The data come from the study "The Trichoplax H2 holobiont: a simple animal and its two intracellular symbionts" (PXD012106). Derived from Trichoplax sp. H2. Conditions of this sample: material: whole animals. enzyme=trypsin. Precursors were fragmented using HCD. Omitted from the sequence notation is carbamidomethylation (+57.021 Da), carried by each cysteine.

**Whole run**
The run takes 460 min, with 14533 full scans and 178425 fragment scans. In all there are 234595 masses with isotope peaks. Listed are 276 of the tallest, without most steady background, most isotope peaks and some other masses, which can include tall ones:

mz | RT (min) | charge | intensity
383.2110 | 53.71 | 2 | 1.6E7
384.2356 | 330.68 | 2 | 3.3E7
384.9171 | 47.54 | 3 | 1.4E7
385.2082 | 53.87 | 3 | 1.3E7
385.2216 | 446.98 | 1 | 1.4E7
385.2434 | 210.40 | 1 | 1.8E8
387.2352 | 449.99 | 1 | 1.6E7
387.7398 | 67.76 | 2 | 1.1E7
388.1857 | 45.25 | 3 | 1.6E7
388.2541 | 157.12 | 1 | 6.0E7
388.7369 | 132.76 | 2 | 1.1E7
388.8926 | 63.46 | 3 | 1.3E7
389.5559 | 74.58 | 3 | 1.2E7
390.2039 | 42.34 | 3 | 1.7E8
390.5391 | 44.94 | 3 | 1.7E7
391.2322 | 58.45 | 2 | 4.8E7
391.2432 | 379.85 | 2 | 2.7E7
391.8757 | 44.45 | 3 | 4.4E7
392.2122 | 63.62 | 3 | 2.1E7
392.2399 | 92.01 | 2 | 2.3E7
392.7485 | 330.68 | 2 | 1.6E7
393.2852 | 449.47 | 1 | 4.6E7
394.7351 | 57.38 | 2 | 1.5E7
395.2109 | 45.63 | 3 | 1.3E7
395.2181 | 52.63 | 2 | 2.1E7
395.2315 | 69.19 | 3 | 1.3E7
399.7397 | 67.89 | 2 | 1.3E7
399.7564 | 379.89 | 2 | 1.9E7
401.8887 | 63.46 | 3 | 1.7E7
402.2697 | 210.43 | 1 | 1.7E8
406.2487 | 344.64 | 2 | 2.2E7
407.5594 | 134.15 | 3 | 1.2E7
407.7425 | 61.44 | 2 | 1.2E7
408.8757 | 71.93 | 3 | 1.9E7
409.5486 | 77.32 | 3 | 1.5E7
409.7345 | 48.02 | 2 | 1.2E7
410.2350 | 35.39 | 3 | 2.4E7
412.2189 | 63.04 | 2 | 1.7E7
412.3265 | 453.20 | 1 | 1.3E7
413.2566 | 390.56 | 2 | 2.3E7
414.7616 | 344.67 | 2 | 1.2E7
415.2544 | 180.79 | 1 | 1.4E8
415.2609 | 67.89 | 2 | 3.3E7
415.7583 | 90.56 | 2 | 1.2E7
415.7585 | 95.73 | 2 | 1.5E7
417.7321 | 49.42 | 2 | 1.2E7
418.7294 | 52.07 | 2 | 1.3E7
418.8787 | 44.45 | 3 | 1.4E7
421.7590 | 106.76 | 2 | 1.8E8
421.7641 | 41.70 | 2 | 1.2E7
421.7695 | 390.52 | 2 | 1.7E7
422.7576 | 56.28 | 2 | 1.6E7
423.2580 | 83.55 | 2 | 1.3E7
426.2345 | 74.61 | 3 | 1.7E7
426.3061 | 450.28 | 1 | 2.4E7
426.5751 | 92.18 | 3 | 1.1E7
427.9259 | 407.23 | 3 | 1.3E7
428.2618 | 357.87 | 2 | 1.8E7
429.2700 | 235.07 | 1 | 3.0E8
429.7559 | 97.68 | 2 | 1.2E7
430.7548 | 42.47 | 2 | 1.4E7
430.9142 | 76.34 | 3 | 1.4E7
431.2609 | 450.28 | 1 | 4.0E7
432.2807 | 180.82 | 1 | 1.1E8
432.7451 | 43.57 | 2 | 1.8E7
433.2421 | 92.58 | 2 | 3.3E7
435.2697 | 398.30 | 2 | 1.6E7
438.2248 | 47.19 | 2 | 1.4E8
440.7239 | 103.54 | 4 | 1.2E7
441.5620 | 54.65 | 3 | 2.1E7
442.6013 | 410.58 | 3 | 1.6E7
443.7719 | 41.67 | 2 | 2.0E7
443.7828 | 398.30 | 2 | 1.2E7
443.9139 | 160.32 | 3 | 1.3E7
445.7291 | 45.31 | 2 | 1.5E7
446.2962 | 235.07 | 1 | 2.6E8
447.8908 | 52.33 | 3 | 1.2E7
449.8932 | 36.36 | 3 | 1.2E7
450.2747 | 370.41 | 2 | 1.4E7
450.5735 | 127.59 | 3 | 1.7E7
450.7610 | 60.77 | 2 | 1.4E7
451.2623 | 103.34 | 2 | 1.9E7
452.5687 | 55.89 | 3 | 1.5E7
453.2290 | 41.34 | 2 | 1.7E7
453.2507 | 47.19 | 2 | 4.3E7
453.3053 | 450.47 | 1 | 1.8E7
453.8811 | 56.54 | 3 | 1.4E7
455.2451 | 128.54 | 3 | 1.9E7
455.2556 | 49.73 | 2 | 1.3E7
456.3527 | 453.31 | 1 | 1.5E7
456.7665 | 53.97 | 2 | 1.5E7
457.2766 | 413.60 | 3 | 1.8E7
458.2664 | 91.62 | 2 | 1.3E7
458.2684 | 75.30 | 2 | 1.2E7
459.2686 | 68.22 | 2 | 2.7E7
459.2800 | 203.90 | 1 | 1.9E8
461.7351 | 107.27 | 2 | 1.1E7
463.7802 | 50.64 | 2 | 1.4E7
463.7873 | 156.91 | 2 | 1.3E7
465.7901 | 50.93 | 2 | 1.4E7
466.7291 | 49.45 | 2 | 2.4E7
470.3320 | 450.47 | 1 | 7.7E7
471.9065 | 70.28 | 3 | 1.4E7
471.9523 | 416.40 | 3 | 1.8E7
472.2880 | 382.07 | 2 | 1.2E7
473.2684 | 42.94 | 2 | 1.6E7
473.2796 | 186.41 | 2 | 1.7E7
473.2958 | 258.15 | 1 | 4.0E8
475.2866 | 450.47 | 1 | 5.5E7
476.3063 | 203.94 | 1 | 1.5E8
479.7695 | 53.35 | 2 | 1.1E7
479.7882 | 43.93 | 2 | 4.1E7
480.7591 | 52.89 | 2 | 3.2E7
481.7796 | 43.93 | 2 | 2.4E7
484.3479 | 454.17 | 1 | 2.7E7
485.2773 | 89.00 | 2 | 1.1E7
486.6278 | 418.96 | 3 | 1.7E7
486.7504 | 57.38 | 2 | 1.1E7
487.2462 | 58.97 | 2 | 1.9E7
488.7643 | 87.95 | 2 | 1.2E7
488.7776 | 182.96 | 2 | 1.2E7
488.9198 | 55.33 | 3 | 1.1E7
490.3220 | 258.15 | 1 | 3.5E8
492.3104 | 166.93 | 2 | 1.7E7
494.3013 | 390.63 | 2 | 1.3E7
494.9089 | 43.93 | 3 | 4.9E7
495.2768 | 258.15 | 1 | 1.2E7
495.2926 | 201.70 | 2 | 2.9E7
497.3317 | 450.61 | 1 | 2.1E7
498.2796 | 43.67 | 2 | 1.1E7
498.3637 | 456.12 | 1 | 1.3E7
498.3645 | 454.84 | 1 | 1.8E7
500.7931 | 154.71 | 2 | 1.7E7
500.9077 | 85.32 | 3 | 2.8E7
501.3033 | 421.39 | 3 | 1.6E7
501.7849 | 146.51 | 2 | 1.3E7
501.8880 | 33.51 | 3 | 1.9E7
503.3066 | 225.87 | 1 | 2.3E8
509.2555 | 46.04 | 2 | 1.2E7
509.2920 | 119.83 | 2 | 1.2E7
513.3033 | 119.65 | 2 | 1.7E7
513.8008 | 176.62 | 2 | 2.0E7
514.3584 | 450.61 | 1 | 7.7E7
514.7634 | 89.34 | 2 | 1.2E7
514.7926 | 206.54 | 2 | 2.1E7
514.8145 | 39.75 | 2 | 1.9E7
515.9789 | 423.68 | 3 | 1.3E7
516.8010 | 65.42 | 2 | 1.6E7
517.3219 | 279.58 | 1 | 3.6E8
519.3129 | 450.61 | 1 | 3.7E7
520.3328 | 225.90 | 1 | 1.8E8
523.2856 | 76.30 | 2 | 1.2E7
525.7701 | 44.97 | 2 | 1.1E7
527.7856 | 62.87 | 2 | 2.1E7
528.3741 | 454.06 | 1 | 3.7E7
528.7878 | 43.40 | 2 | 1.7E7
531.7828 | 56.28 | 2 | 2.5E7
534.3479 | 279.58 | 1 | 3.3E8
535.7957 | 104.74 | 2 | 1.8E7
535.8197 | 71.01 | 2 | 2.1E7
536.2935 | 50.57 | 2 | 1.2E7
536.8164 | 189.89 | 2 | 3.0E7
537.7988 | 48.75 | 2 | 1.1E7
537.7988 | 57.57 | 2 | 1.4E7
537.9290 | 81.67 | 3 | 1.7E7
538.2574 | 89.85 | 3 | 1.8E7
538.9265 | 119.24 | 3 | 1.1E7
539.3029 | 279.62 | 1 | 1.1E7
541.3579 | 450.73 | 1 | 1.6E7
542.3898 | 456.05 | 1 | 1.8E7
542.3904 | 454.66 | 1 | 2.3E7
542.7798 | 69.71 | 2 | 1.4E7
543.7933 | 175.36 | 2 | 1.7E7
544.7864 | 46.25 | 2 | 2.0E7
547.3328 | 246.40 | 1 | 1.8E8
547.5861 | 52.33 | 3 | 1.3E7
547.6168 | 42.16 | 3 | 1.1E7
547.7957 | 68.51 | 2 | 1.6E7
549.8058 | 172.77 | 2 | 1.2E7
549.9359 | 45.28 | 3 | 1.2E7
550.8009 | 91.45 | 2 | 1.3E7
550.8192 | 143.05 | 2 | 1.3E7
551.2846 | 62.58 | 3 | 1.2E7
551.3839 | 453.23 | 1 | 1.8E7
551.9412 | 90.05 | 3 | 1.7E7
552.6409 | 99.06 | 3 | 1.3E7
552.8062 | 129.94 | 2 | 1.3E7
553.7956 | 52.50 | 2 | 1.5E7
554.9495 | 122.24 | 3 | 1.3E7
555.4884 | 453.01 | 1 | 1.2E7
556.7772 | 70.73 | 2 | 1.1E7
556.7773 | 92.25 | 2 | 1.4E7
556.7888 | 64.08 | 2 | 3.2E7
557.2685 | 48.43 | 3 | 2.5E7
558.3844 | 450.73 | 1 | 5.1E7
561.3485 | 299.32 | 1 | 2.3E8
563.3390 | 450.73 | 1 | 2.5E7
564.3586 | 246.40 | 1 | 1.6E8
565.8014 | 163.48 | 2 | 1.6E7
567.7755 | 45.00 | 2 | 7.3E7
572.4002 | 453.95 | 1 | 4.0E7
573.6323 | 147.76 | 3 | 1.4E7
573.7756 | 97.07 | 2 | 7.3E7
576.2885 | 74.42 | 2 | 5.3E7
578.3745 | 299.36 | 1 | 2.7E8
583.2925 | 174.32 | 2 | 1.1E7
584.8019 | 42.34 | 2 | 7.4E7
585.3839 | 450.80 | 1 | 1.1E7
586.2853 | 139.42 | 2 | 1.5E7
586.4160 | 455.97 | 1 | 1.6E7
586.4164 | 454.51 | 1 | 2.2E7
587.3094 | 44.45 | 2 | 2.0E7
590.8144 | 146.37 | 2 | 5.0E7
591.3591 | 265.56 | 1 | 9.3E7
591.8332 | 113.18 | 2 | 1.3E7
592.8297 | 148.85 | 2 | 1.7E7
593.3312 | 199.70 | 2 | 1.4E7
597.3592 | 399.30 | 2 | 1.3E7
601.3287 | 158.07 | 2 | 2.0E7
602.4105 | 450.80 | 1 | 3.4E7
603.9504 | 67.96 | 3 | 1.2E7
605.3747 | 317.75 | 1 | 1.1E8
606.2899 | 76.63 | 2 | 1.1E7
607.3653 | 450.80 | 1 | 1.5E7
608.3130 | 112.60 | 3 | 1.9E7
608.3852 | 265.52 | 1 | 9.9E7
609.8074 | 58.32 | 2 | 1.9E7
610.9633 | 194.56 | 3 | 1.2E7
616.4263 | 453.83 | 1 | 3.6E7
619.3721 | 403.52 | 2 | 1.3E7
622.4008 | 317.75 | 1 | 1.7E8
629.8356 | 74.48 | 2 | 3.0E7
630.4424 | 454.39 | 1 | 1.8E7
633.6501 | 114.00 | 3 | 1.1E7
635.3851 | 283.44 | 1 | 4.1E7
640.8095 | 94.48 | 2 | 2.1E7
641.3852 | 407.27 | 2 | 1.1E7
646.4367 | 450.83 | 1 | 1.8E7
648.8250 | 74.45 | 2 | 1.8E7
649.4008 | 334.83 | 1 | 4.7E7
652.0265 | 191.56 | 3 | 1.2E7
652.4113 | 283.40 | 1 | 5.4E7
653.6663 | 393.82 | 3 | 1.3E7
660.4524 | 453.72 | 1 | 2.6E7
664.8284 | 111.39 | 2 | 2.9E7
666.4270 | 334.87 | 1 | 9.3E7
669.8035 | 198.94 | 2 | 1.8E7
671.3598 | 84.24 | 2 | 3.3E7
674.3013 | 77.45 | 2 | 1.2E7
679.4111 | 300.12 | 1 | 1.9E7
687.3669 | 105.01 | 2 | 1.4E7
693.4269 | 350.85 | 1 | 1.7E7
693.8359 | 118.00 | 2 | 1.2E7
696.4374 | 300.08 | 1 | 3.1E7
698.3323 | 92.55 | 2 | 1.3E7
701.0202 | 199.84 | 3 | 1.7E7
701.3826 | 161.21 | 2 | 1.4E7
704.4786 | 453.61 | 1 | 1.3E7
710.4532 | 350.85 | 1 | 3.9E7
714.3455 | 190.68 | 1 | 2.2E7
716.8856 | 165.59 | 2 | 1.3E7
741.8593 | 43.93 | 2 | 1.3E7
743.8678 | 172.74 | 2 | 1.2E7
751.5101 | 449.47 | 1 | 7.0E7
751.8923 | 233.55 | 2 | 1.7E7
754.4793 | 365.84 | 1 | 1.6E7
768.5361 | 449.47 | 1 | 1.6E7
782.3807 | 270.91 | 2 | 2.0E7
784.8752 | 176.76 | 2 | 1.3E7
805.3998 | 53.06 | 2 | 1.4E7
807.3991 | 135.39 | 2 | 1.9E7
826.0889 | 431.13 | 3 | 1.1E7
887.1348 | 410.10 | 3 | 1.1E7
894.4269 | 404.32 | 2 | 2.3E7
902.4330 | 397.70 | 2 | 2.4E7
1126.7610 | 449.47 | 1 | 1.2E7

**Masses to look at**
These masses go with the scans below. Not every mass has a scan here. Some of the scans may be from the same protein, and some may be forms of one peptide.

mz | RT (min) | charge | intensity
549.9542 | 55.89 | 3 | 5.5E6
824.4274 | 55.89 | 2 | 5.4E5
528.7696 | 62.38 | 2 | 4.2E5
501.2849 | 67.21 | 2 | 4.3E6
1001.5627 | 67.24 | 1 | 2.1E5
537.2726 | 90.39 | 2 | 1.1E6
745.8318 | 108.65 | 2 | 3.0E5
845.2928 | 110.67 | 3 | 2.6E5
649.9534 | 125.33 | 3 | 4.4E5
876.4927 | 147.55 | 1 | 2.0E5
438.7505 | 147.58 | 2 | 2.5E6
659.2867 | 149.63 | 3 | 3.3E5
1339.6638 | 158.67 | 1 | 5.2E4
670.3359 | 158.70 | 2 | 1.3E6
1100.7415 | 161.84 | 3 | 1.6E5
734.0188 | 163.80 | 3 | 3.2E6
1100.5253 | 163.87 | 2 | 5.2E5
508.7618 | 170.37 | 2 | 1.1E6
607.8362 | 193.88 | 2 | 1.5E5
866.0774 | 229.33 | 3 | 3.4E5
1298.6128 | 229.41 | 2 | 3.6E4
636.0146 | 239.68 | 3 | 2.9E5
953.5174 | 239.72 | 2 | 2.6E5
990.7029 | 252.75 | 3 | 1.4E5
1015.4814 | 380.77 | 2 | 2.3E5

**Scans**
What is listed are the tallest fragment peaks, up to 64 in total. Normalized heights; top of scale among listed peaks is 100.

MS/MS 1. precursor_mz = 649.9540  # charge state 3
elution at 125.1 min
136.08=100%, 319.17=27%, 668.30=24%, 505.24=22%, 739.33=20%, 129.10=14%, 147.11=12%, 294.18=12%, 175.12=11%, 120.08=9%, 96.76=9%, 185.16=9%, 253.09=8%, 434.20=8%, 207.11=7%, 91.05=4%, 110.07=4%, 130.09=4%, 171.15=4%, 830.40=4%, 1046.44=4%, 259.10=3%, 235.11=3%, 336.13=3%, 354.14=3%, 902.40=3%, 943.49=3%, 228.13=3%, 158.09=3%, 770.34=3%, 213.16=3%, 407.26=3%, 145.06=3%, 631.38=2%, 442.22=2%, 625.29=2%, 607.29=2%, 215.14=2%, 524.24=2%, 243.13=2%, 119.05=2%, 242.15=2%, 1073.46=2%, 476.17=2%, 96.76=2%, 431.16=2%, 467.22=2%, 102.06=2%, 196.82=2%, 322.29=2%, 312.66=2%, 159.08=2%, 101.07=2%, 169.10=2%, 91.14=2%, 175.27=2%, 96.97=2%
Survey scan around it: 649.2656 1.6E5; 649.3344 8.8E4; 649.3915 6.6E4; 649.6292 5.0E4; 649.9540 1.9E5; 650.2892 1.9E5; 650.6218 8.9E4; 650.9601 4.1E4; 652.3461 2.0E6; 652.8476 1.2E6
Fragment matches:
| m/z | ion |
|---|---|
| 175.12 | y1+ |
| 319.17 | y3+ |
| 434.20 | y4+ |
| 505.24 | y5+ |
| 668.30 | y6+ |
| 739.33 | y7+ |
| 902.40 | y8+ |
| 1073.46 | y10+ |
| 253.09 | b2+ |
| 354.14 | b3+ |
| 467.22 | b4+ |
| 524.24 | b5+ |
| 625.29 | b6+ |
| 1046.44 | b10+ |
| 158.09 | y1-NH3+ |
| 336.13 | b3-H2O+ |
| 607.29 | b6-H2O+ |
| 770.34 | b7-H2O+ |
| 145.06 | SG internal |
| 159.08 | GT internal |
| 207.11 | YA-CO internal |
| 215.14 | TL internal |
| 235.11 | YA internal |
| 259.10 | SGN internal |
| 110.07 | imm H |
| 136.08 | imm Y |
Peptide: DHTLGTYSGNYAYADGSR
Match confidence: 99%
Other contenders: none
Protein: MAM domain-containing protein (TRIADDRAFT_64188, B3S5U0, Trichoplax adhaerens)

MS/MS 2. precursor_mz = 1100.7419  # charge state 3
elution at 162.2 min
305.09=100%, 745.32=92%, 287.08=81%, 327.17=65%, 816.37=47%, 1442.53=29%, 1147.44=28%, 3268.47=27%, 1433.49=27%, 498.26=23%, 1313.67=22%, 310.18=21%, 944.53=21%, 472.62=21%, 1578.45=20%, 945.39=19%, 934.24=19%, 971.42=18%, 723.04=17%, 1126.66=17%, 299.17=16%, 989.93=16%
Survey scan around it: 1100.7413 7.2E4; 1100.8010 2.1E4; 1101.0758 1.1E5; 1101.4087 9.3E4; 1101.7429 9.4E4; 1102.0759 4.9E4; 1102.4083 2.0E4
Fragment matches:
| m/z | ion |
|---|---|
| 310.18 | y2+ |
| 498.26 | y4+ |
| 745.32 | y6+ |
| 816.37 | y7+ |
| 945.39 | y8+ |
| 1147.44 | y10+ |
| 305.09 | b3+ |
| 971.42 | b9+ |
| 1433.49 | y25-NH3++ |
| 287.08 | b3-H2O+ |
Peptide: GSCIPNDQVCDMTNDCGDNSDEASCSTYK
Match confidence: 90%
Other contenders: none
Protein: MAM domain-containing protein (TRIADDRAFT_64188, B3S5U0, Trichoplax adhaerens)

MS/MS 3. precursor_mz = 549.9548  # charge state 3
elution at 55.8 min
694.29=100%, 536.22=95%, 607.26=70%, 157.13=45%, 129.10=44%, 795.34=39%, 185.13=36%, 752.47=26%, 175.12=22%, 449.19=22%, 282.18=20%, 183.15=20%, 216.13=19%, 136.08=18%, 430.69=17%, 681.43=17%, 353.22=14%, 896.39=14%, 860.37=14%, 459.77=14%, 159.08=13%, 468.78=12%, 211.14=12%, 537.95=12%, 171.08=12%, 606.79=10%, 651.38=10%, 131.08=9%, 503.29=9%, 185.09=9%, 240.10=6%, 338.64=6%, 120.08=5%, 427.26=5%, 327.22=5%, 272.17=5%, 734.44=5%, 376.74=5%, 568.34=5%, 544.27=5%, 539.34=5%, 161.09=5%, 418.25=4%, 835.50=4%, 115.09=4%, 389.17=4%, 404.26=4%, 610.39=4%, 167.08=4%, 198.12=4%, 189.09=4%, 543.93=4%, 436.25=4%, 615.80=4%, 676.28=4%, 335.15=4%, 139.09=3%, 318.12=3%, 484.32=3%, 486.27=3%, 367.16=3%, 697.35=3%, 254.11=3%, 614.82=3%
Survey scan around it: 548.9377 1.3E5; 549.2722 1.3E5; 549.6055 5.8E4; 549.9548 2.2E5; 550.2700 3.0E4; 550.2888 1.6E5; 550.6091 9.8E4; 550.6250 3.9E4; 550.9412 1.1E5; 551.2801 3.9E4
Fragment matches:
| m/z | ion |
|---|---|
| 175.12 | y1+ |
| 335.15 | y2+ |
| 449.19 | y3+ |
| 536.22 | y4+ |
| 607.26 | y5+ |
| 694.29 | y6+ |
| 795.34 | y7+ |
| 896.39 | y8+ |
| 185.13 | b2+ |
| 610.39 | b6+ |
| 681.43 | b7+ |
| 752.47 | b8+ |
| 376.74 | b8++ |
| 427.26 | b9++ |
| 318.12 | y2-NH3+ |
| 676.28 | y6-H2O+ |
| 338.64 | y6-H2O++ |
| 389.17 | y7-H2O++ |
| 615.80 | y12-H2O++ |
| 835.50 | b9-H2O+ |
| 418.25 | b9-H2O++ |
| 468.78 | b10-H2O++ |
| 157.13 | a2+ |
| 544.27 | prec-NH3+++ |
| 131.08 | AS-CO internal |
| 159.08 | AS internal |
| 161.09 | TS-CO internal |
| 171.08 | TS-H2O internal |
| 183.15 | PI-CO internal |
| 189.09 | TS internal |
| 198.12 | SK-H2O internal |
| 211.14 | PI internal |
| 216.13 | SK internal |
| 282.18 | PIA internal |
| 353.22 | PIAA internal |
Peptide: LASKPIAATTSASNCR
Match confidence: 99%
Other contenders: none
Protein: MAM domain-containing protein (TRIADDRAFT_64188, B3S5U0, Trichoplax adhaerens)

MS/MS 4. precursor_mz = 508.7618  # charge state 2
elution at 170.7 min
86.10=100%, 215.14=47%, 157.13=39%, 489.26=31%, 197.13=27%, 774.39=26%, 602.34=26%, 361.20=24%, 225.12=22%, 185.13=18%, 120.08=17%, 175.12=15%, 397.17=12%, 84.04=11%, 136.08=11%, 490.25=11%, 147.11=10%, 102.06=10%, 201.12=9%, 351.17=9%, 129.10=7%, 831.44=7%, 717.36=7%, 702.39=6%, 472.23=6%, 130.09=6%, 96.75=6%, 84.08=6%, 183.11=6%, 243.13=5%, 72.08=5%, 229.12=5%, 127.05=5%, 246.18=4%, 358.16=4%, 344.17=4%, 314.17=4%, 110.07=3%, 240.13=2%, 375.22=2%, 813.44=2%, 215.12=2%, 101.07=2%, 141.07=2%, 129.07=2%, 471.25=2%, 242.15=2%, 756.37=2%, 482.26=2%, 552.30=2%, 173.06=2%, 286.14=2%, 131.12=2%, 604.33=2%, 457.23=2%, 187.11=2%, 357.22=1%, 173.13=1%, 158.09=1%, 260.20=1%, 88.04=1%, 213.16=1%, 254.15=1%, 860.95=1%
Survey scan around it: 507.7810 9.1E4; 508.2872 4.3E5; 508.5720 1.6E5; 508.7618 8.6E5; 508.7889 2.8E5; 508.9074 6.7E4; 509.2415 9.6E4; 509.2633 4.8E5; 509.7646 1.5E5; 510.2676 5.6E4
Fragment matches:
| m/z | ion |
|---|---|
| 175.12 | y1+ |
| 361.20 | y2+ |
| 489.26 | y3+ |
| 602.34 | y4+ |
| 717.36 | y5+ |
| 774.39 | y6+ |
| 243.13 | b2+ |
| 158.09 | y1-NH3+ |
| 344.17 | y2-NH3+ |
| 471.25 | y3-H2O+ |
| 472.23 | y3-NH3+ |
| 756.37 | y6-H2O+ |
| 225.12 | b2-H2O+ |
| 397.17 | b4-H2O+ |
| 102.06 | a1+ |
| 215.14 | a2+ |
| 173.06 | GD internal |
| 201.12 | DI-CO internal |
| 229.12 | DI internal |
| 242.15 | IQ internal |
| 286.14 | LGD internal |
| 84.04 | imm E-H2O |
| 86.10 | imm L/I |
| 88.04 | imm D |
| 101.07 | imm Q |
Peptide: ELGDIQWR
Match confidence: 99%
Other contenders: none
Protein: MAM domain-containing protein (TRIADDRAFT_64188, B3S5U0, Trichoplax adhaerens)

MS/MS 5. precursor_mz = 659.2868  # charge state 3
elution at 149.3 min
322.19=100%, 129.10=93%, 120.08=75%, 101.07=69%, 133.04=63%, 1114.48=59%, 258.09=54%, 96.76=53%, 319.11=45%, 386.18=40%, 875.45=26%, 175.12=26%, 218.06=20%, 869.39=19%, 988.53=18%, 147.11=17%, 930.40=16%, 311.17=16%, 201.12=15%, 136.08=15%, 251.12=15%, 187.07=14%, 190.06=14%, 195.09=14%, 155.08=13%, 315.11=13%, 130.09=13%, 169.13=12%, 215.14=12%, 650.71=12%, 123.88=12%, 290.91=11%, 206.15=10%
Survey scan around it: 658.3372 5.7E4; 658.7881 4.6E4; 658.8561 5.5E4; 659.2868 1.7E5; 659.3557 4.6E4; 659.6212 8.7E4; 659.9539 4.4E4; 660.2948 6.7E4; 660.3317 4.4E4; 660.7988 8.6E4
Fragment matches:
| m/z | ion |
|---|---|
| 175.12 | y1+ |
| 322.19 | y2+ |
| 930.40 | y7+ |
| 1114.48 | y9+ |
| 218.06 | b2+ |
| 319.11 | b3+ |
| 133.04 | a1+ |
| 190.06 | a2+ |
| 155.08 | GP internal |
| 258.09 | PC internal |
| 315.11 | GPC internal |
| 386.18 | PCK internal |
| 120.08 | imm F |
Peptide: CGTTGPCKPSSVFCDFR
Match confidence: 90%
Other contenders: none
Protein: MAM domain-containing protein (TRIADDRAFT_64188, B3S5U0, Trichoplax adhaerens)

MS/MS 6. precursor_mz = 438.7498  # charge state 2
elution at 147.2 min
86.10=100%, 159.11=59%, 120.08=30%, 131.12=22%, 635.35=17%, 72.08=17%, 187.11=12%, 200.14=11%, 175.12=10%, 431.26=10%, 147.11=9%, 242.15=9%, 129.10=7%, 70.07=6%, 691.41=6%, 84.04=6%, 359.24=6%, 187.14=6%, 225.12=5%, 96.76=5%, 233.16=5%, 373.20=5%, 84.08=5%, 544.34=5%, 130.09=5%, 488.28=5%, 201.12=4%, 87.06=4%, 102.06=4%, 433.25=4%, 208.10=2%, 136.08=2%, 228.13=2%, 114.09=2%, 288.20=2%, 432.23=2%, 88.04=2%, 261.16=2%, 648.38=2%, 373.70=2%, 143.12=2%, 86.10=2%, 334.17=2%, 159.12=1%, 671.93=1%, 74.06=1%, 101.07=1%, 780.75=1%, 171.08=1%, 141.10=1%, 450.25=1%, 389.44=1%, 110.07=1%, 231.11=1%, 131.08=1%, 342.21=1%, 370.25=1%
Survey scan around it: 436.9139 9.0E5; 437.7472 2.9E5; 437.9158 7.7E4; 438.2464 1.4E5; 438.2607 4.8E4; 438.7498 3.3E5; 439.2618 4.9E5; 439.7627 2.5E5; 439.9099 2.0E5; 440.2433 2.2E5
Fragment matches:
| m/z | ion |
|---|---|
| 175.12 | y1+ |
| 288.20 | y2+ |
| 359.24 | y3+ |
| 488.28 | y4+ |
| 635.35 | y5+ |
| 242.15 | b2+ |
| 342.21 | y3-NH3+ |
| 373.20 | y6-H2O++ |
| 373.70 | y6-NH3++ |
| 225.12 | b2-NH3+ |
| 84.04 | imm E-H2O |
| 86.10 | imm L/I |
| 101.07 | imm Q |
| 102.06 | imm E |
| 120.08 | imm F |
Peptide: LQFEALR
Match confidence: 98%
Other contenders: none
Protein: MAM domain-containing protein (TRIADDRAFT_64188, B3S5U0, Trichoplax adhaerens)

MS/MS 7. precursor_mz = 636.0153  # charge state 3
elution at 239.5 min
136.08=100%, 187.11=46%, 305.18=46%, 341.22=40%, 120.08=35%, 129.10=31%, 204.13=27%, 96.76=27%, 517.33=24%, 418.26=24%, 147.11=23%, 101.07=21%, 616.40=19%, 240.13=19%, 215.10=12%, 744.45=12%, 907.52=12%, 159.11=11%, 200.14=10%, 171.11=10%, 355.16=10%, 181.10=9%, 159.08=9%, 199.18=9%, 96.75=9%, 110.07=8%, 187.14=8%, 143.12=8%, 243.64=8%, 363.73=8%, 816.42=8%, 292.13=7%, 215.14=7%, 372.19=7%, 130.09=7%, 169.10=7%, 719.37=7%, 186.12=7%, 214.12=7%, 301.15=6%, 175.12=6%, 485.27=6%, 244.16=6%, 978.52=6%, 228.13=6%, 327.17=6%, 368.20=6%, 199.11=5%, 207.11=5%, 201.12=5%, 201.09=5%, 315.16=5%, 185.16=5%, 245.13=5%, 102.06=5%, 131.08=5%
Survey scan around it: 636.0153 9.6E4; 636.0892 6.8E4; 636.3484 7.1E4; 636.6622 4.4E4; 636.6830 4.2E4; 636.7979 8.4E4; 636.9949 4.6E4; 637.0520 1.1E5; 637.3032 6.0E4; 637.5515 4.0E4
Fragment matches:
| m/z | ion |
|---|---|
| 147.11 | y1+ |
| 204.13 | y2+ |
| 305.18 | y3+ |
| 418.26 | y4+ |
| 517.33 | y5+ |
| 616.40 | y6+ |
| 744.45 | y7+ |
| 907.52 | y8+ |
| 159.08 | b2+ |
| 372.19 | b4+ |
| 485.27 | b5+ |
| 129.10 | y1-H2O+ |
| 130.09 | y1-NH3+ |
| 186.12 | y2-H2O+ |
| 187.11 | y2-NH3+ |
| 201.12 | y4-NH3++ |
| 363.73 | y7-H2O++ |
| 240.13 | b3-H2O+ |
| 355.16 | b4-NH3+ |
| 131.08 | a2+ |
| 171.11 | PT-CO internal |
| 181.10 | PT-H2O internal |
| 187.14 | IT-CO internal |
| 199.11 | PT internal |
| 200.14 | NL-CO internal |
| 214.12 | VN internal |
| 215.14 | IT internal |
| 228.13 | NL internal |
| 292.13 | YQ internal |
| 301.15 | SVN internal |
| 101.07 | imm Q |
| 136.08 | imm Y |
Peptide: ASVNLPTSSAAYQVVITGK
Match confidence: 99%
Other contenders: none
Protein: MAM domain-containing protein (TRIADDRAFT_64188, B3S5U0, Trichoplax adhaerens)

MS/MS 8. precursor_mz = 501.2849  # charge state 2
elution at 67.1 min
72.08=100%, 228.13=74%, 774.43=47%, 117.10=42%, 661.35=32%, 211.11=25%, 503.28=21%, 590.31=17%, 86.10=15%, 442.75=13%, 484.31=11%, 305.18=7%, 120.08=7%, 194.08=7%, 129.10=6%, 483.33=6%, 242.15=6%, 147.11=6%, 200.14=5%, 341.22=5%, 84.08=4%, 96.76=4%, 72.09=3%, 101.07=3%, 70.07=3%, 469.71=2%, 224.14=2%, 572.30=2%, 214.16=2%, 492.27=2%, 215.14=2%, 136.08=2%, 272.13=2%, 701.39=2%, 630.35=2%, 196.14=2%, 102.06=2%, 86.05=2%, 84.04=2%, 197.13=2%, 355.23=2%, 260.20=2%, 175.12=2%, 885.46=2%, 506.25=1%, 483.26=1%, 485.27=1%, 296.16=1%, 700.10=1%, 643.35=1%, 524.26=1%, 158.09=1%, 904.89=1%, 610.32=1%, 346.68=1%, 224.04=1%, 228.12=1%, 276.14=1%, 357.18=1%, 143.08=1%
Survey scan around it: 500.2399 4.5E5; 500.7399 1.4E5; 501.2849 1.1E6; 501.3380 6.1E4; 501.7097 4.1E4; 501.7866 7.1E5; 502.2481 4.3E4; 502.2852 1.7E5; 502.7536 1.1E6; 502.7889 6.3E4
Fragment matches:
| m/z | ion |
|---|---|
| 147.11 | y1+ |
| 305.18 | y3+ |
| 503.28 | y5+ |
| 590.31 | y6+ |
| 661.35 | y7+ |
| 774.43 | y8+ |
| 228.13 | b2+ |
| 341.22 | b3+ |
| 129.10 | y1-H2O+ |
| 485.27 | y5-H2O+ |
| 572.30 | y6-H2O+ |
| 885.46 | y9-NH3+ |
| 442.75 | y9-H2O++ |
| 211.11 | b2-NH3+ |
| 200.14 | a2+ |
| 214.16 | QI-CO internal |
| 242.15 | QI internal |
| 357.18 | ASPT internal |
| 70.07 | imm P |
| 72.08 | imm V |
| 84.04 | imm Q-NH3 |
| 84.08 | imm K-NH3 |
| 86.10 | imm L/I |
| 101.07 | imm Q |
Peptide: VQIASPTGTK
Match confidence: 99%
Other contenders: none
Protein: MAM domain-containing protein (TRIADDRAFT_64188, B3S5U0, Trichoplax adhaerens)

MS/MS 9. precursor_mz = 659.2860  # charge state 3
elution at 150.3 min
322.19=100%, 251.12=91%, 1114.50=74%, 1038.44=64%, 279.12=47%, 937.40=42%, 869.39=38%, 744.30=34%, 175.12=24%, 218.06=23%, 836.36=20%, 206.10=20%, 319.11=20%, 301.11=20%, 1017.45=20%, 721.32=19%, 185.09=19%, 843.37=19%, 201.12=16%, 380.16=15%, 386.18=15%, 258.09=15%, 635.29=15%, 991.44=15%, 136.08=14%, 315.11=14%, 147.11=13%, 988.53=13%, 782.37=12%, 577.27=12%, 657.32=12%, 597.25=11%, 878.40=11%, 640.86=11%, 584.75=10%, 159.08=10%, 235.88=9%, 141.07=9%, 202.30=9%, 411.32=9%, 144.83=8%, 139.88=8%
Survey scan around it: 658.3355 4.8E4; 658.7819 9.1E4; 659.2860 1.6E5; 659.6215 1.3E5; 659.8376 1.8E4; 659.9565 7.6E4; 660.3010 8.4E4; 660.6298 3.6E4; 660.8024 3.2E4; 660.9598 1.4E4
Same precursor as scan 5. The peaks in common include that scan's b2+, b3+, y1+, y2+ and y9+.
Fragment matches:
| m/z | ion |
|---|---|
| 175.12 | y1+ |
| 322.19 | y2+ |
| 597.25 | y4+ |
| 744.30 | y5+ |
| 843.37 | y6+ |
| 1017.45 | y8+ |
| 1114.50 | y9+ |
| 218.06 | b2+ |
| 319.11 | b3+ |
| 315.11 | GPC internal |
| 386.18 | PCK internal |
Peptide: CGTTGPCKPSSVFCDFR
Match confidence: 99%
Other contenders: none
Protein: MAM domain-containing protein (TRIADDRAFT_64188, B3S5U0, Trichoplax adhaerens)

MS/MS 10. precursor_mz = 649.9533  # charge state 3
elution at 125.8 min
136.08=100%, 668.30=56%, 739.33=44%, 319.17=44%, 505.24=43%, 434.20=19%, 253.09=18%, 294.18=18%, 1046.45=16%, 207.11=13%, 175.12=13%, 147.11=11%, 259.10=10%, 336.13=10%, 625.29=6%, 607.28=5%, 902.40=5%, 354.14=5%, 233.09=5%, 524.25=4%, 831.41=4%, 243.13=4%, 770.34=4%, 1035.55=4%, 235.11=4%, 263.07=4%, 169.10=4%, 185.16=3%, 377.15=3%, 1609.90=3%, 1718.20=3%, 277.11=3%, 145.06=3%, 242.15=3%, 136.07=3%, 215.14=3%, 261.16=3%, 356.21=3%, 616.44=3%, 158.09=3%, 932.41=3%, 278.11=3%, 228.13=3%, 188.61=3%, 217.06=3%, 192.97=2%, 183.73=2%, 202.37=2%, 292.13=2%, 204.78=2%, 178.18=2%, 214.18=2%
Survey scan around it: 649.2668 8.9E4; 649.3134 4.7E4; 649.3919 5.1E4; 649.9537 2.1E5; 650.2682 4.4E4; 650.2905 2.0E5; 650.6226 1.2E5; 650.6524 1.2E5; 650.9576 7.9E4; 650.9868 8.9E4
The same precursor as scan 1. The peaks in common include scan 1's b10+, y1+, y3+, y4+, y5+, y6+, y7+ and y8+.
Fragment matches:
| m/z | ion |
|---|---|
| 175.12 | y1+ |
| 319.17 | y3+ |
| 434.20 | y4+ |
| 505.24 | y5+ |
| 668.30 | y6+ |
| 739.33 | y7+ |
| 902.40 | y8+ |
| 253.09 | b2+ |
| 354.14 | b3+ |
| 524.25 | b5+ |
| 625.29 | b6+ |
| 932.41 | b9+ |
| 1046.45 | b10+ |
| 158.09 | y1-NH3+ |
| 336.13 | b3-H2O+ |
| 607.28 | b6-H2O+ |
| 145.06 | SG internal |
| 207.11 | YA-CO internal |
| 215.14 | TL internal |
| 235.11 | YA internal |
| 259.10 | SGN internal |
| 278.11 | NY internal |
| 136.08 | imm Y |
Peptide: DHTLGTYSGNYAYADGSR
Match confidence: 99%
Other contenders: none
Protein: MAM domain-containing protein (TRIADDRAFT_64188, B3S5U0, Trichoplax adhaerens)

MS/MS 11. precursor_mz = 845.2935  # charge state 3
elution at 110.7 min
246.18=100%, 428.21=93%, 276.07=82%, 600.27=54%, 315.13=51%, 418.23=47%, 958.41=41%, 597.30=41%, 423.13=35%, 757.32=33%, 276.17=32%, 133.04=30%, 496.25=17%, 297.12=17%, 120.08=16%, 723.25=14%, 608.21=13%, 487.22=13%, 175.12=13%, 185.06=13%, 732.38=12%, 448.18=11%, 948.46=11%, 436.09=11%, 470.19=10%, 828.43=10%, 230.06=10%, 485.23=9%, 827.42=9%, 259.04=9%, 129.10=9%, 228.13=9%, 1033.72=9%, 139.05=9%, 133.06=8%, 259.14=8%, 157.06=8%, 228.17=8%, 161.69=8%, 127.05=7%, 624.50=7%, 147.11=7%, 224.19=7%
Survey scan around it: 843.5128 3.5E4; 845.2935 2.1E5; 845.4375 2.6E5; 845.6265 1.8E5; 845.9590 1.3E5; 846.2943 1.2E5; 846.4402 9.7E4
Fragment matches:
| m/z | ion |
|---|---|
| 175.12 | y1+ |
| 276.17 | y2+ |
| 496.25 | y4+ |
| 597.30 | y5+ |
| 757.32 | y6+ |
| 958.41 | y8+ |
| 276.07 | b2+ |
| 423.13 | b3+ |
| 608.21 | b5+ |
| 723.25 | b6+ |
| 259.14 | y2-NH3+ |
| 133.04 | a1+ |
| 436.09 | DCC internal |
| 448.18 | DFGQ internal |
| 120.08 | imm F |
Peptide: CDFGQDCCDSSDENSCTGYTR
Match confidence: 99%
Other contenders: none
Protein: MAM domain-containing protein (TRIADDRAFT_64188, B3S5U0, Trichoplax adhaerens)

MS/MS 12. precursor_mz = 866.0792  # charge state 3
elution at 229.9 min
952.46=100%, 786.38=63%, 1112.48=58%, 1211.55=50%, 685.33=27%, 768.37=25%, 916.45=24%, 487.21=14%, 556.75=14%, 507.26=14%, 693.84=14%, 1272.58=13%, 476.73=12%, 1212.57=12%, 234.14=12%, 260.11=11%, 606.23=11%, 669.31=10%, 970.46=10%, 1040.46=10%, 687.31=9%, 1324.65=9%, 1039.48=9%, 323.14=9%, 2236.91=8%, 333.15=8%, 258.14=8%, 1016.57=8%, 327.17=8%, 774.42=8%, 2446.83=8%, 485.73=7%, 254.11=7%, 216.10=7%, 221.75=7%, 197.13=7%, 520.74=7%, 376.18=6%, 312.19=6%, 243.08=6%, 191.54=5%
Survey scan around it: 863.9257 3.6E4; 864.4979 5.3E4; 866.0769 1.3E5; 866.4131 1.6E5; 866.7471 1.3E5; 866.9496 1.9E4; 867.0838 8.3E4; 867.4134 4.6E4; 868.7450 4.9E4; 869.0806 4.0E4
Fragment matches:
| m/z | ion |
|---|---|
| 234.14 | y2+ |
| 507.26 | y4+ |
| 952.46 | y8+ |
| 476.73 | y8++ |
| 1112.48 | y9+ |
| 556.75 | y9++ |
| 1211.55 | y10+ |
| 1324.65 | y11+ |
| 197.13 | b2+ |
| 685.33 | b6+ |
| 786.38 | b7+ |
| 970.46 | b9+ |
| 1272.58 | b12+ |
| 768.37 | b7-H2O+ |
| 1039.48 | b10-H2O+ |
| 1040.46 | b10-NH3+ |
| 216.10 | SQ internal |
| 260.11 | CV internal |
| 327.17 | PTQ internal |
| 606.23 | PNSFC internal |
| 687.31 | PTQCVT internal |
Peptide: VPTQCVTPSSSQIVCPNSFCISK
Match confidence: 90%
Other contenders: none
Protein: MAM domain-containing protein (TRIADDRAFT_64188, B3S5U0, Trichoplax adhaerens)

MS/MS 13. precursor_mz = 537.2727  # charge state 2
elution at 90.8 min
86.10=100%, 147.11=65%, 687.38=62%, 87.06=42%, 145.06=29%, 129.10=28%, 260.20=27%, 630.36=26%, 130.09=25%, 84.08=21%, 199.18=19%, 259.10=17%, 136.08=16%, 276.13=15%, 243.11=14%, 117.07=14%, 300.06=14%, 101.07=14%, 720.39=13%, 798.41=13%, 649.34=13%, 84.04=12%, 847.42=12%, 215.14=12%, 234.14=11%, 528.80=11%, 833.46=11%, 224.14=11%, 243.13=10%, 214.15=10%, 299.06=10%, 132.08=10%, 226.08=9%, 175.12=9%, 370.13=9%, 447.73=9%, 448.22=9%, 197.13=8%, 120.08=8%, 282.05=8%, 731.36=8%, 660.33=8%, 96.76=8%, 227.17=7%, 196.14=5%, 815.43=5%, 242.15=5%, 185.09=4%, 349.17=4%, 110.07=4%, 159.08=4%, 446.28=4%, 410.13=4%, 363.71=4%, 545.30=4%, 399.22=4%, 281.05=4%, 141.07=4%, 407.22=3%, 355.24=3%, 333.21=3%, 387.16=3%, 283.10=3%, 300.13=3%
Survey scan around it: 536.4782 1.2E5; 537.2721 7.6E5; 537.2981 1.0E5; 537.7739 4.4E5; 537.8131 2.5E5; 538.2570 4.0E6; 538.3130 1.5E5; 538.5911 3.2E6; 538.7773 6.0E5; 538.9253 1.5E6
Fragment matches:
| m/z | ion |
|---|---|
| 147.11 | y1+ |
| 260.20 | y2+ |
| 446.28 | y3+ |
| 630.36 | y5+ |
| 687.38 | y6+ |
| 815.43 | y7+ |
| 145.06 | b2+ |
| 259.10 | b3+ |
| 387.16 | b4+ |
| 129.10 | y1-H2O+ |
| 130.09 | y1-NH3+ |
| 798.41 | y7-NH3+ |
| 399.22 | y7-H2O++ |
| 370.13 | b4-NH3+ |
| 117.07 | a2+ |
| 185.09 | PS internal |
| 243.11 | NQ internal |
| 300.13 | GNQ internal |
| 84.04 | imm Q-NH3 |
| 84.08 | imm K-NH3 |
| 86.10 | imm L/I |
| 87.06 | imm N |
| 101.07 | imm Q |
Peptide: SGNQGPSWIK
Match confidence: 99%
Other contenders: none
Protein: MAM domain-containing protein (TRIADDRAFT_64188, B3S5U0, Trichoplax adhaerens)

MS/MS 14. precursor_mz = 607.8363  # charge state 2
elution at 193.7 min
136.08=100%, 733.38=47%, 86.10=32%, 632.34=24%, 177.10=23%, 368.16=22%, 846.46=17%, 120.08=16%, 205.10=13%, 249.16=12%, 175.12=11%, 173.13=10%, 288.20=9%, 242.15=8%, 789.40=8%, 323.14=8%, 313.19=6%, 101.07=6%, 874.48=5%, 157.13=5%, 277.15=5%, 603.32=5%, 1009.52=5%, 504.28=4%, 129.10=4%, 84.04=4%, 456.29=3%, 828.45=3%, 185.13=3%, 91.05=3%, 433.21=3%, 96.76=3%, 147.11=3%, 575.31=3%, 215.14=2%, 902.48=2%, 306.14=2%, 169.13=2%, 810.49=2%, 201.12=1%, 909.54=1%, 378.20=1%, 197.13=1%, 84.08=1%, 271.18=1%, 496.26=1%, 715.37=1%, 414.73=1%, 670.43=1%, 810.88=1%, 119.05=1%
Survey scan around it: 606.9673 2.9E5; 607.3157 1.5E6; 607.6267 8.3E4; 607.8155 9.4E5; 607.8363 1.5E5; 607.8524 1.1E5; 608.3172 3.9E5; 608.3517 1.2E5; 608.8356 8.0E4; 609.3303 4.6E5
Fragment matches:
| m/z | ion |
|---|---|
| 175.12 | y1+ |
| 433.21 | y4+ |
| 603.32 | y6+ |
| 789.40 | y7+ |
| 902.48 | y8+ |
| 185.13 | b2+ |
| 313.19 | b3+ |
| 157.13 | a2+ |
| 84.04 | imm Q-NH3 |
| 86.10 | imm L/I |
| 101.07 | imm Q |
Peptide: IAQLWGLSGNR
Match confidence: 99%
Other contenders: none
Protein: MAM domain-containing protein (TRIADDRAFT_64188, B3S5U0, Trichoplax adhaerens)
Probable second peptide in the scan: GFYLTGASELR [z=2] - b2+ 205.10, y2+ 288.20, b3+ 368.16, y4+ 504.28, y5+ 575.31, y6+ 632.34, y7+ 733.38, y8+ 846.46, y9+ 1009.52

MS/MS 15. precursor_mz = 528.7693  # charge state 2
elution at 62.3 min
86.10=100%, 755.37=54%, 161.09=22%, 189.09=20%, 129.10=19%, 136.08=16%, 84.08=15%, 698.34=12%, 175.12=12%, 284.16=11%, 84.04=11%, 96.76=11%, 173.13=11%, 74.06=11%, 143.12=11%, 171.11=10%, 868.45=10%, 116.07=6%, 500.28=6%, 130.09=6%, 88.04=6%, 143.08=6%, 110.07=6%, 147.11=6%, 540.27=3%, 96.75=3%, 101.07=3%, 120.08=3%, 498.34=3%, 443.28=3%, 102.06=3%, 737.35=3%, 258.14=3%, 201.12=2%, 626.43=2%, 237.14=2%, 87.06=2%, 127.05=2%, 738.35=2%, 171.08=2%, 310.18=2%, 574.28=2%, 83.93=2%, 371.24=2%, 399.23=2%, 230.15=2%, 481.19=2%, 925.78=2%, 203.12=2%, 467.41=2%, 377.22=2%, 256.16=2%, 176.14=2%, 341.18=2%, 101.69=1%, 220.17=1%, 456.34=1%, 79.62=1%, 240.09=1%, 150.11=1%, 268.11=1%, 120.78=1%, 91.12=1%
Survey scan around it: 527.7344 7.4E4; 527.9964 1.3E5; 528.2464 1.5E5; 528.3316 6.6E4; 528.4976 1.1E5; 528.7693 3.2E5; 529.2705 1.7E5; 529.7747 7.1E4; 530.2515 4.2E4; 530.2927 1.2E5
Fragment matches:
| m/z | ion |
|---|---|
| 175.12 | y1+ |
| 377.22 | y3+ |
| 540.27 | y4+ |
| 698.34 | y6+ |
| 755.37 | y7+ |
| 868.45 | y8+ |
| 189.09 | b2+ |
| 737.35 | y7-H2O+ |
| 738.35 | y7-NH3+ |
| 171.08 | b2-H2O+ |
| 284.16 | b3-H2O+ |
| 341.18 | b4-H2O+ |
| 74.06 | a1+ |
| 161.09 | a2+ |
| 143.12 | IG-CO internal |
| 171.11 | IG internal |
| 173.13 | SI-CO internal |
| 201.12 | SI internal |
| 258.14 | SIG internal |
| 86.10 | imm L/I |
| 136.08 | imm Y |
Peptide: TSIGGTYTTR
Match confidence: 99%
Other contenders: none
Protein: MAM domain-containing protein (TRIADDRAFT_64188, B3S5U0, Trichoplax adhaerens)

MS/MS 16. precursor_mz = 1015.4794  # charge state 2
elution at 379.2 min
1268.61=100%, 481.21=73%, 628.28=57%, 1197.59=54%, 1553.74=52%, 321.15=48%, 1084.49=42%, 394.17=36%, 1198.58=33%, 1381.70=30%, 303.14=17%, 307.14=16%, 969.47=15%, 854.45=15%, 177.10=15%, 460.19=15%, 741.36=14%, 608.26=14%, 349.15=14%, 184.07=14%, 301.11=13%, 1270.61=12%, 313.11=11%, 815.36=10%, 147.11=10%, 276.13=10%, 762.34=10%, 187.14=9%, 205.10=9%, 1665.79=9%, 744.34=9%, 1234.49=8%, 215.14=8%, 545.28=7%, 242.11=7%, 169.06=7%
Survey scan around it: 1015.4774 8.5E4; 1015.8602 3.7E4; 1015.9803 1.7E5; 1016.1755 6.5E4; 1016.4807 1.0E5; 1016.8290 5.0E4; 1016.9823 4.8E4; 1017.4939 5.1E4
Fragment matches:
| m/z | ion |
|---|---|
| 147.11 | y1+ |
| 307.14 | y2+ |
| 394.17 | y3+ |
| 481.21 | y4+ |
| 628.28 | y5+ |
| 741.36 | y6+ |
| 854.45 | y7+ |
| 969.47 | y8+ |
| 1084.49 | y9+ |
| 1197.59 | y10+ |
| 1268.61 | y11+ |
| 1381.70 | y12+ |
| 1553.74 | y14+ |
| 349.15 | b4+ |
| 762.34 | b8+ |
| 184.07 | b3-H2O+ |
| 460.19 | b5-NH3+ |
| 744.34 | b8-H2O+ |
| 815.36 | b9-H2O+ |
| 321.15 | a4+ |
| 177.10 | GF-CO internal |
| 205.10 | GF internal |
| 276.13 | FQ internal |
| 301.11 | QGD internal |
Peptide: GSGFQGDIALDDLLFSSCK
Match confidence: 99%
Other contenders: none
Protein: MAM domain-containing protein (TRIADDRAFT_64188, B3S5U0, Trichoplax adhaerens)

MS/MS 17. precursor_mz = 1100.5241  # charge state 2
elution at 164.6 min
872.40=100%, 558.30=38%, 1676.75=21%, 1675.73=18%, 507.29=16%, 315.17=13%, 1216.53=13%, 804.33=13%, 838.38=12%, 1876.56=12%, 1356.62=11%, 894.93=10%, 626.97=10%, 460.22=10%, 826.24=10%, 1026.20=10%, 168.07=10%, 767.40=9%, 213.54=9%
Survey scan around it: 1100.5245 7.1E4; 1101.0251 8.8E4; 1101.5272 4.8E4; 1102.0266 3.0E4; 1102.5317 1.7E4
Fragment matches:
| m/z | ion |
|---|---|
| 558.30 | y5+ |
| 872.40 | y8+ |
| 1216.53 | y11+ |
| 1675.73 | y15+ |
| 838.38 | y15++ |
| 894.93 | y16++ |
| 315.17 | b3+ |
| 507.29 | b5-H2O+ |
| 767.40 | b7-H2O+ |
| 460.22 | PYAQ internal |
| 1676.75 | y15+ isotope |
Peptide: VNTPLPYAQQTDPGCPTGQR
Match confidence: 90%
Other contenders: none
Protein: MAM domain-containing protein (TRIADDRAFT_64188, B3S5U0, Trichoplax adhaerens)

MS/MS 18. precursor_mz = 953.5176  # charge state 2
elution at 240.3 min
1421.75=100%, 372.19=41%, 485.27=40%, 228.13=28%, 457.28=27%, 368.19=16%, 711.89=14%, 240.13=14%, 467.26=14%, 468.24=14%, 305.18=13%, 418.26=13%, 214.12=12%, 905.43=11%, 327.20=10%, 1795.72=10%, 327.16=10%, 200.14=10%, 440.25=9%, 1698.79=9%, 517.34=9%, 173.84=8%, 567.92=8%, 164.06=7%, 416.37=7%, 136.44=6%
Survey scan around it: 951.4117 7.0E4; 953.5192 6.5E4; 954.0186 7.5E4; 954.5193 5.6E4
The same neutral mass as scan 7, at another charge. Recurring here: scan 7's b4+, b5+, y3+, y4+ and y5+.
Fragment matches:
| m/z | ion |
|---|---|
| 305.18 | y3+ |
| 418.26 | y4+ |
| 517.34 | y5+ |
| 1421.75 | y14+ |
| 372.19 | b4+ |
| 485.27 | b5+ |
| 240.13 | b3-H2O+ |
| 467.26 | b5-H2O+ |
| 468.24 | b5-NH3+ |
| 457.28 | a5+ |
| 200.14 | NL-CO internal |
| 214.12 | VN internal |
| 228.13 | NL internal |
Peptide: ASVNLPTSSAAYQVVITGK
Match confidence: 90%
Other contenders: none
Protein: MAM domain-containing protein (TRIADDRAFT_64188, B3S5U0, Trichoplax adhaerens)

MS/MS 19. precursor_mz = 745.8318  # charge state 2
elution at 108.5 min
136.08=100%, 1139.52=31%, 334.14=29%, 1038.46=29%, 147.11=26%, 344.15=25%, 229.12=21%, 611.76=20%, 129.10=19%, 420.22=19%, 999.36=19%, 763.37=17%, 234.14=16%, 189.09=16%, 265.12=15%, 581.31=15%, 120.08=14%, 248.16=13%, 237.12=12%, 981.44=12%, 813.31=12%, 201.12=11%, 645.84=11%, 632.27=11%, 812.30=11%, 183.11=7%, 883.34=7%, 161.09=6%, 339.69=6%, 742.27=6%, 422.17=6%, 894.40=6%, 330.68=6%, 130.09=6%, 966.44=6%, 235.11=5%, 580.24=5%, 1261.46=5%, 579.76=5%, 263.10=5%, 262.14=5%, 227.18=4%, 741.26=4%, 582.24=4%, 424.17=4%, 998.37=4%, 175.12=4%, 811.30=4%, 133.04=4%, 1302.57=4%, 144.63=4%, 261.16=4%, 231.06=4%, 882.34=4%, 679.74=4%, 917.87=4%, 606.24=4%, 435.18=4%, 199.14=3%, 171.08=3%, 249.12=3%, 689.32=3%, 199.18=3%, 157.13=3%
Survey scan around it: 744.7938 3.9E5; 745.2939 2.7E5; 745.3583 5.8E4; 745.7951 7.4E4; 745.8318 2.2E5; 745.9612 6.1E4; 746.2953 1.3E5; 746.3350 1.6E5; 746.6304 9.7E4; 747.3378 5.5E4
Fragment matches:
| m/z | ion |
|---|---|
| 147.11 | y1+ |
| 234.14 | y2+ |
| 420.22 | y3+ |
| 763.37 | y6+ |
| 894.40 | y7+ |
| 981.44 | y8+ |
| 1038.46 | y9+ |
| 1139.52 | y10+ |
| 1302.57 | y11+ |
| 189.09 | b2+ |
| 129.10 | y1-H2O+ |
| 130.09 | y1-NH3+ |
| 171.08 | b2-H2O+ |
| 334.14 | b3-H2O+ |
| 435.18 | b4-H2O+ |
| 161.09 | a2+ |
| 237.12 | YT-CO internal |
| 265.12 | YT internal |
| 136.08 | imm Y |
Peptide: TSYTGSMSQQWSK
Match confidence: 99%
Other contenders: none
Protein: MAM domain-containing protein (TRIADDRAFT_64188, B3S5U0, Trichoplax adhaerens)
Probable second peptide in the scan: IDDFDAACSACDK [z=2] - b2+ 229.12, y2+ 262.14, b3+ 344.15, y3+ 422.17, y5+ 580.24, y8+ 882.34

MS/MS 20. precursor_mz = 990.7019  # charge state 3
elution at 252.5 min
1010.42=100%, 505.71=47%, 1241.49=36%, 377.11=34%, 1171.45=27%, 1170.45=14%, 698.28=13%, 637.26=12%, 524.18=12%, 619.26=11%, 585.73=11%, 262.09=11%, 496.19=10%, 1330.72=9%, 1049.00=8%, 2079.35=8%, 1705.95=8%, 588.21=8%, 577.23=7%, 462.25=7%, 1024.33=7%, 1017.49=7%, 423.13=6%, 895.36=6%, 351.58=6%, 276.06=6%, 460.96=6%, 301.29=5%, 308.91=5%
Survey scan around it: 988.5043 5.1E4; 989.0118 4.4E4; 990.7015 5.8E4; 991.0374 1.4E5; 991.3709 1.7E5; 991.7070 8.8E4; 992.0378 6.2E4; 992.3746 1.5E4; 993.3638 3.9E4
Fragment matches:
| m/z | ion |
|---|---|
| 698.28 | y5+ |
| 1010.42 | y8+ |
| 505.71 | y8++ |
| 1170.45 | y9+ |
| 585.73 | y9++ |
| 1241.49 | y10+ |
| 262.09 | b2+ |
| 377.11 | b3+ |
| 524.18 | b4+ |
| 637.26 | b5+ |
| 895.36 | y7-H2O+ |
| 496.19 | a4+ |
| 276.06 | CD internal |
| 423.13 | CDF internal |
| 588.21 | PSQCD internal |
Peptide: TCDFIADCGDGSDEWACPSQCDFEK
Match confidence: 90%
Other contenders: none
Protein: MAM domain-containing protein (TRIADDRAFT_64188, B3S5U0, Trichoplax adhaerens)

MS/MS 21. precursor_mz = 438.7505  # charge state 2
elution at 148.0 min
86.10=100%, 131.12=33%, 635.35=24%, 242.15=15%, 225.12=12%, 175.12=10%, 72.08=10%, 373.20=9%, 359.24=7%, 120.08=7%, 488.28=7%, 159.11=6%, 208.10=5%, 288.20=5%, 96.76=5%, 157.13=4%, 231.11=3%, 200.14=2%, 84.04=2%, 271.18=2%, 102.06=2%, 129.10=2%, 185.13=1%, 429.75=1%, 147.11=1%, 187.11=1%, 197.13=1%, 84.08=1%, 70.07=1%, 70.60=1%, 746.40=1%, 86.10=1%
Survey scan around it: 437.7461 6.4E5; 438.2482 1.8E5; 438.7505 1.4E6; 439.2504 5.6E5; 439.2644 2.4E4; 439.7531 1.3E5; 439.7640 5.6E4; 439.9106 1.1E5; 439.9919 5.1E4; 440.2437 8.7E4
Same precursor as scan 6. The peaks in common include that scan's b2+, y1+, y2+, y3+, y4+ and y5+.
Fragment matches:
| m/z | ion |
|---|---|
| 175.12 | y1+ |
| 288.20 | y2+ |
| 359.24 | y3+ |
| 488.28 | y4+ |
| 635.35 | y5+ |
| 242.15 | b2+ |
| 271.18 | y2-NH3+ |
| 373.20 | y6-H2O++ |
| 225.12 | b2-NH3+ |
| 429.75 | prec-H2O++ |
| 157.13 | AL-CO internal |
| 185.13 | AL internal |
| 84.04 | imm E-H2O |
| 86.10 | imm L/I |
| 102.06 | imm E |
| 120.08 | imm F |
Peptide: LQFEALR
Match confidence: 98%
Other contenders: none
Protein: MAM domain-containing protein (TRIADDRAFT_64188, B3S5U0, Trichoplax adhaerens)

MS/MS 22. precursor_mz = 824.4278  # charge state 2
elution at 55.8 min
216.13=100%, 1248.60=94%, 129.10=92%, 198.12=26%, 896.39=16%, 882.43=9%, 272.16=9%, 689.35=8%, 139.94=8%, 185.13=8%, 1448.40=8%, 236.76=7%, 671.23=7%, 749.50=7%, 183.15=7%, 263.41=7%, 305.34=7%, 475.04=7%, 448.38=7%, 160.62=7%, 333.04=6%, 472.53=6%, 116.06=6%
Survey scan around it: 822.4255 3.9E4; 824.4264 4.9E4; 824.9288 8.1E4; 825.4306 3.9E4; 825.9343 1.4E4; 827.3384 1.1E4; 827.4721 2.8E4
Fragment matches:
| m/z | ion |
|---|---|
| 896.39 | y8+ |
| 1248.60 | y12+ |
| 185.13 | b2+ |
| 272.16 | b3+ |
Peptide: LASKPIAATTSASNCR
Match confidence: 90%
Other contenders: none
Protein: MAM domain-containing protein (TRIADDRAFT_64188, B3S5U0, Trichoplax adhaerens)

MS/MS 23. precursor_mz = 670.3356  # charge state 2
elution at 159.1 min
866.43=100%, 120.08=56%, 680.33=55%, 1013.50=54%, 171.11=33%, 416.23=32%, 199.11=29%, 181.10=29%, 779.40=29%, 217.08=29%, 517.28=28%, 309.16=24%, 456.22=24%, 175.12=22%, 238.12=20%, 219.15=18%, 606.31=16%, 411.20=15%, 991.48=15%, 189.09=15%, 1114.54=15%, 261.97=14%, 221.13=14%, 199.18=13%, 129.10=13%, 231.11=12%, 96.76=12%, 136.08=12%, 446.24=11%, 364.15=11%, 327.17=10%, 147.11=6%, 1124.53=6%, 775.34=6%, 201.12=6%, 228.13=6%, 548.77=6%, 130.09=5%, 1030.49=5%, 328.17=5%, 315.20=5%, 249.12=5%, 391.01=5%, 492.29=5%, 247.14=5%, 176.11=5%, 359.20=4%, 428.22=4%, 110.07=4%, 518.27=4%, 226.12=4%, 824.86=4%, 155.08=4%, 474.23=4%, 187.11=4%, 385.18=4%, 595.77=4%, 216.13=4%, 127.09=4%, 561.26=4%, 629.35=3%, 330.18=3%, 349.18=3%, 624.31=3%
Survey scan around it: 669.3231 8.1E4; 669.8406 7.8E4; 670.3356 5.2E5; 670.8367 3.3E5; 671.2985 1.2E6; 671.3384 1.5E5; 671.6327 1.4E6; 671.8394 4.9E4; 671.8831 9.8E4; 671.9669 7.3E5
Fragment matches:
| m/z | ion |
|---|---|
| 175.12 | y1+ |
| 359.20 | y3+ |
| 416.23 | y4+ |
| 517.28 | y5+ |
| 680.33 | y6+ |
| 779.40 | y7+ |
| 866.43 | y8+ |
| 1013.50 | y9+ |
| 1114.54 | y10+ |
| 606.31 | y11++ |
| 226.12 | b3+ |
| 327.17 | b4+ |
| 474.23 | b5+ |
| 561.26 | b6+ |
| 548.77 | y10-H2O++ |
| 309.16 | b4-H2O+ |
| 456.22 | b5-H2O+ |
| 446.24 | a5+ |
| 127.09 | GP-CO internal |
| 155.08 | GP internal |
| 171.11 | PT-CO internal |
| 181.10 | PT-H2O internal |
| 187.11 | SV internal |
| 199.11 | PT internal |
| 221.13 | TF-CO internal |
| 231.11 | TF-H2O internal |
| 249.12 | TF internal |
| 120.08 | imm F |
| 136.08 | imm Y |
Peptide: AGPTFSVYTGPSR
Match confidence: 99%
Other contenders: none
Protein: MAM domain-containing protein (TRIADDRAFT_64188, B3S5U0, Trichoplax adhaerens)

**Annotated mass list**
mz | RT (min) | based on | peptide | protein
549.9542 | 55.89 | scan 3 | LASKPIAATTSASNCR | MAM domain-containing protein (B3S5U0)
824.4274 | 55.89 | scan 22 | LASKPIAATTSASNCR | MAM domain-containing protein (B3S5U0)
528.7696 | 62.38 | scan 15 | TSIGGTYTTR | MAM domain-containing protein (B3S5U0)
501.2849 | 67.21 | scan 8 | VQIASPTGTK | MAM domain-containing protein (B3S5U0)
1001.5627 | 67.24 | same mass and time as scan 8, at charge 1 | VQIASPTGTK | MAM domain-containing protein (B3S5U0)
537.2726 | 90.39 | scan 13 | SGNQGPSWIK | MAM domain-containing protein (B3S5U0)
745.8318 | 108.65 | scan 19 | TSYTGSMSQQWSK | MAM domain-containing protein (B3S5U0)
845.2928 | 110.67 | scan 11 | CDFGQDCCDSSDENSCTGYTR | MAM domain-containing protein (B3S5U0)
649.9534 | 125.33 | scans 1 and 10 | DHTLGTYSGNYAYADGSR | MAM domain-containing protein (B3S5U0)
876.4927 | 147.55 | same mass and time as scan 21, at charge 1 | LQFEALR | MAM domain-containing protein (B3S5U0)
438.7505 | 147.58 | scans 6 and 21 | LQFEALR | MAM domain-containing protein (B3S5U0)
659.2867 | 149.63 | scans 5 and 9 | CGTTGPCKPSSVFCDFR | MAM domain-containing protein (B3S5U0)
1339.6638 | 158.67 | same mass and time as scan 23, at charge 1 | AGPTFSVYTGPSR | MAM domain-containing protein (B3S5U0)
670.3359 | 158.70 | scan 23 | AGPTFSVYTGPSR | MAM domain-containing protein (B3S5U0)
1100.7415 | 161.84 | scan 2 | GSCIPNDQVCDMTNDCGDNSDEASCSTYK | MAM domain-containing protein (B3S5U0)
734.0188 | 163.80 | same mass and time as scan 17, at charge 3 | VNTPLPYAQQTDPGCPTGQR | MAM domain-containing protein (B3S5U0)
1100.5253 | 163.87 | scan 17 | VNTPLPYAQQTDPGCPTGQR | MAM domain-containing protein (B3S5U0)
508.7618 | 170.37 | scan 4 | ELGDIQWR | MAM domain-containing protein (B3S5U0)
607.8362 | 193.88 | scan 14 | IAQLWGLSGNR | MAM domain-containing protein (B3S5U0)
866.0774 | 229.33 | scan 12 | VPTQCVTPSSSQIVCPNSFCISK | MAM domain-containing protein (B3S5U0)
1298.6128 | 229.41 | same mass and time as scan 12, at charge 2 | VPTQCVTPSSSQIVCPNSFCISK | MAM domain-containing protein (B3S5U0)
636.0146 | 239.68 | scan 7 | ASVNLPTSSAAYQVVITGK | MAM domain-containing protein (B3S5U0)
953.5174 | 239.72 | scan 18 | ASVNLPTSSAAYQVVITGK | MAM domain-containing protein (B3S5U0)
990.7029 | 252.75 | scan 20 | TCDFIADCGDGSDEWACPSQCDFEK | MAM domain-containing protein (B3S5U0)
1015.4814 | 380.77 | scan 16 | GSGFQGDIALDDLLFSSCK | MAM domain-containing protein (B3S5U0)

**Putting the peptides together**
- Scans 1, 2, 3, 4, 5, 6, 7, 8, 9, 10, 11, 12, 13, 14, 15, 16, 17, 18, 19, 20, 21, 22 and 23: 18 peptides of MAM domain-containing protein (TRIADDRAFT_64188, B3S5U0, Trichoplax adhaerens). These scans cover residues 1836-1855, 1857-1873, 1903-1910, 1980-1989, 2072-2092, 2190-2231, 2409-2419, 2439-2487, 2549-2566, 2575-2590, 2611-2620, 2721-2745, 2929-2957 and 2984-2996 of its 4197 residues.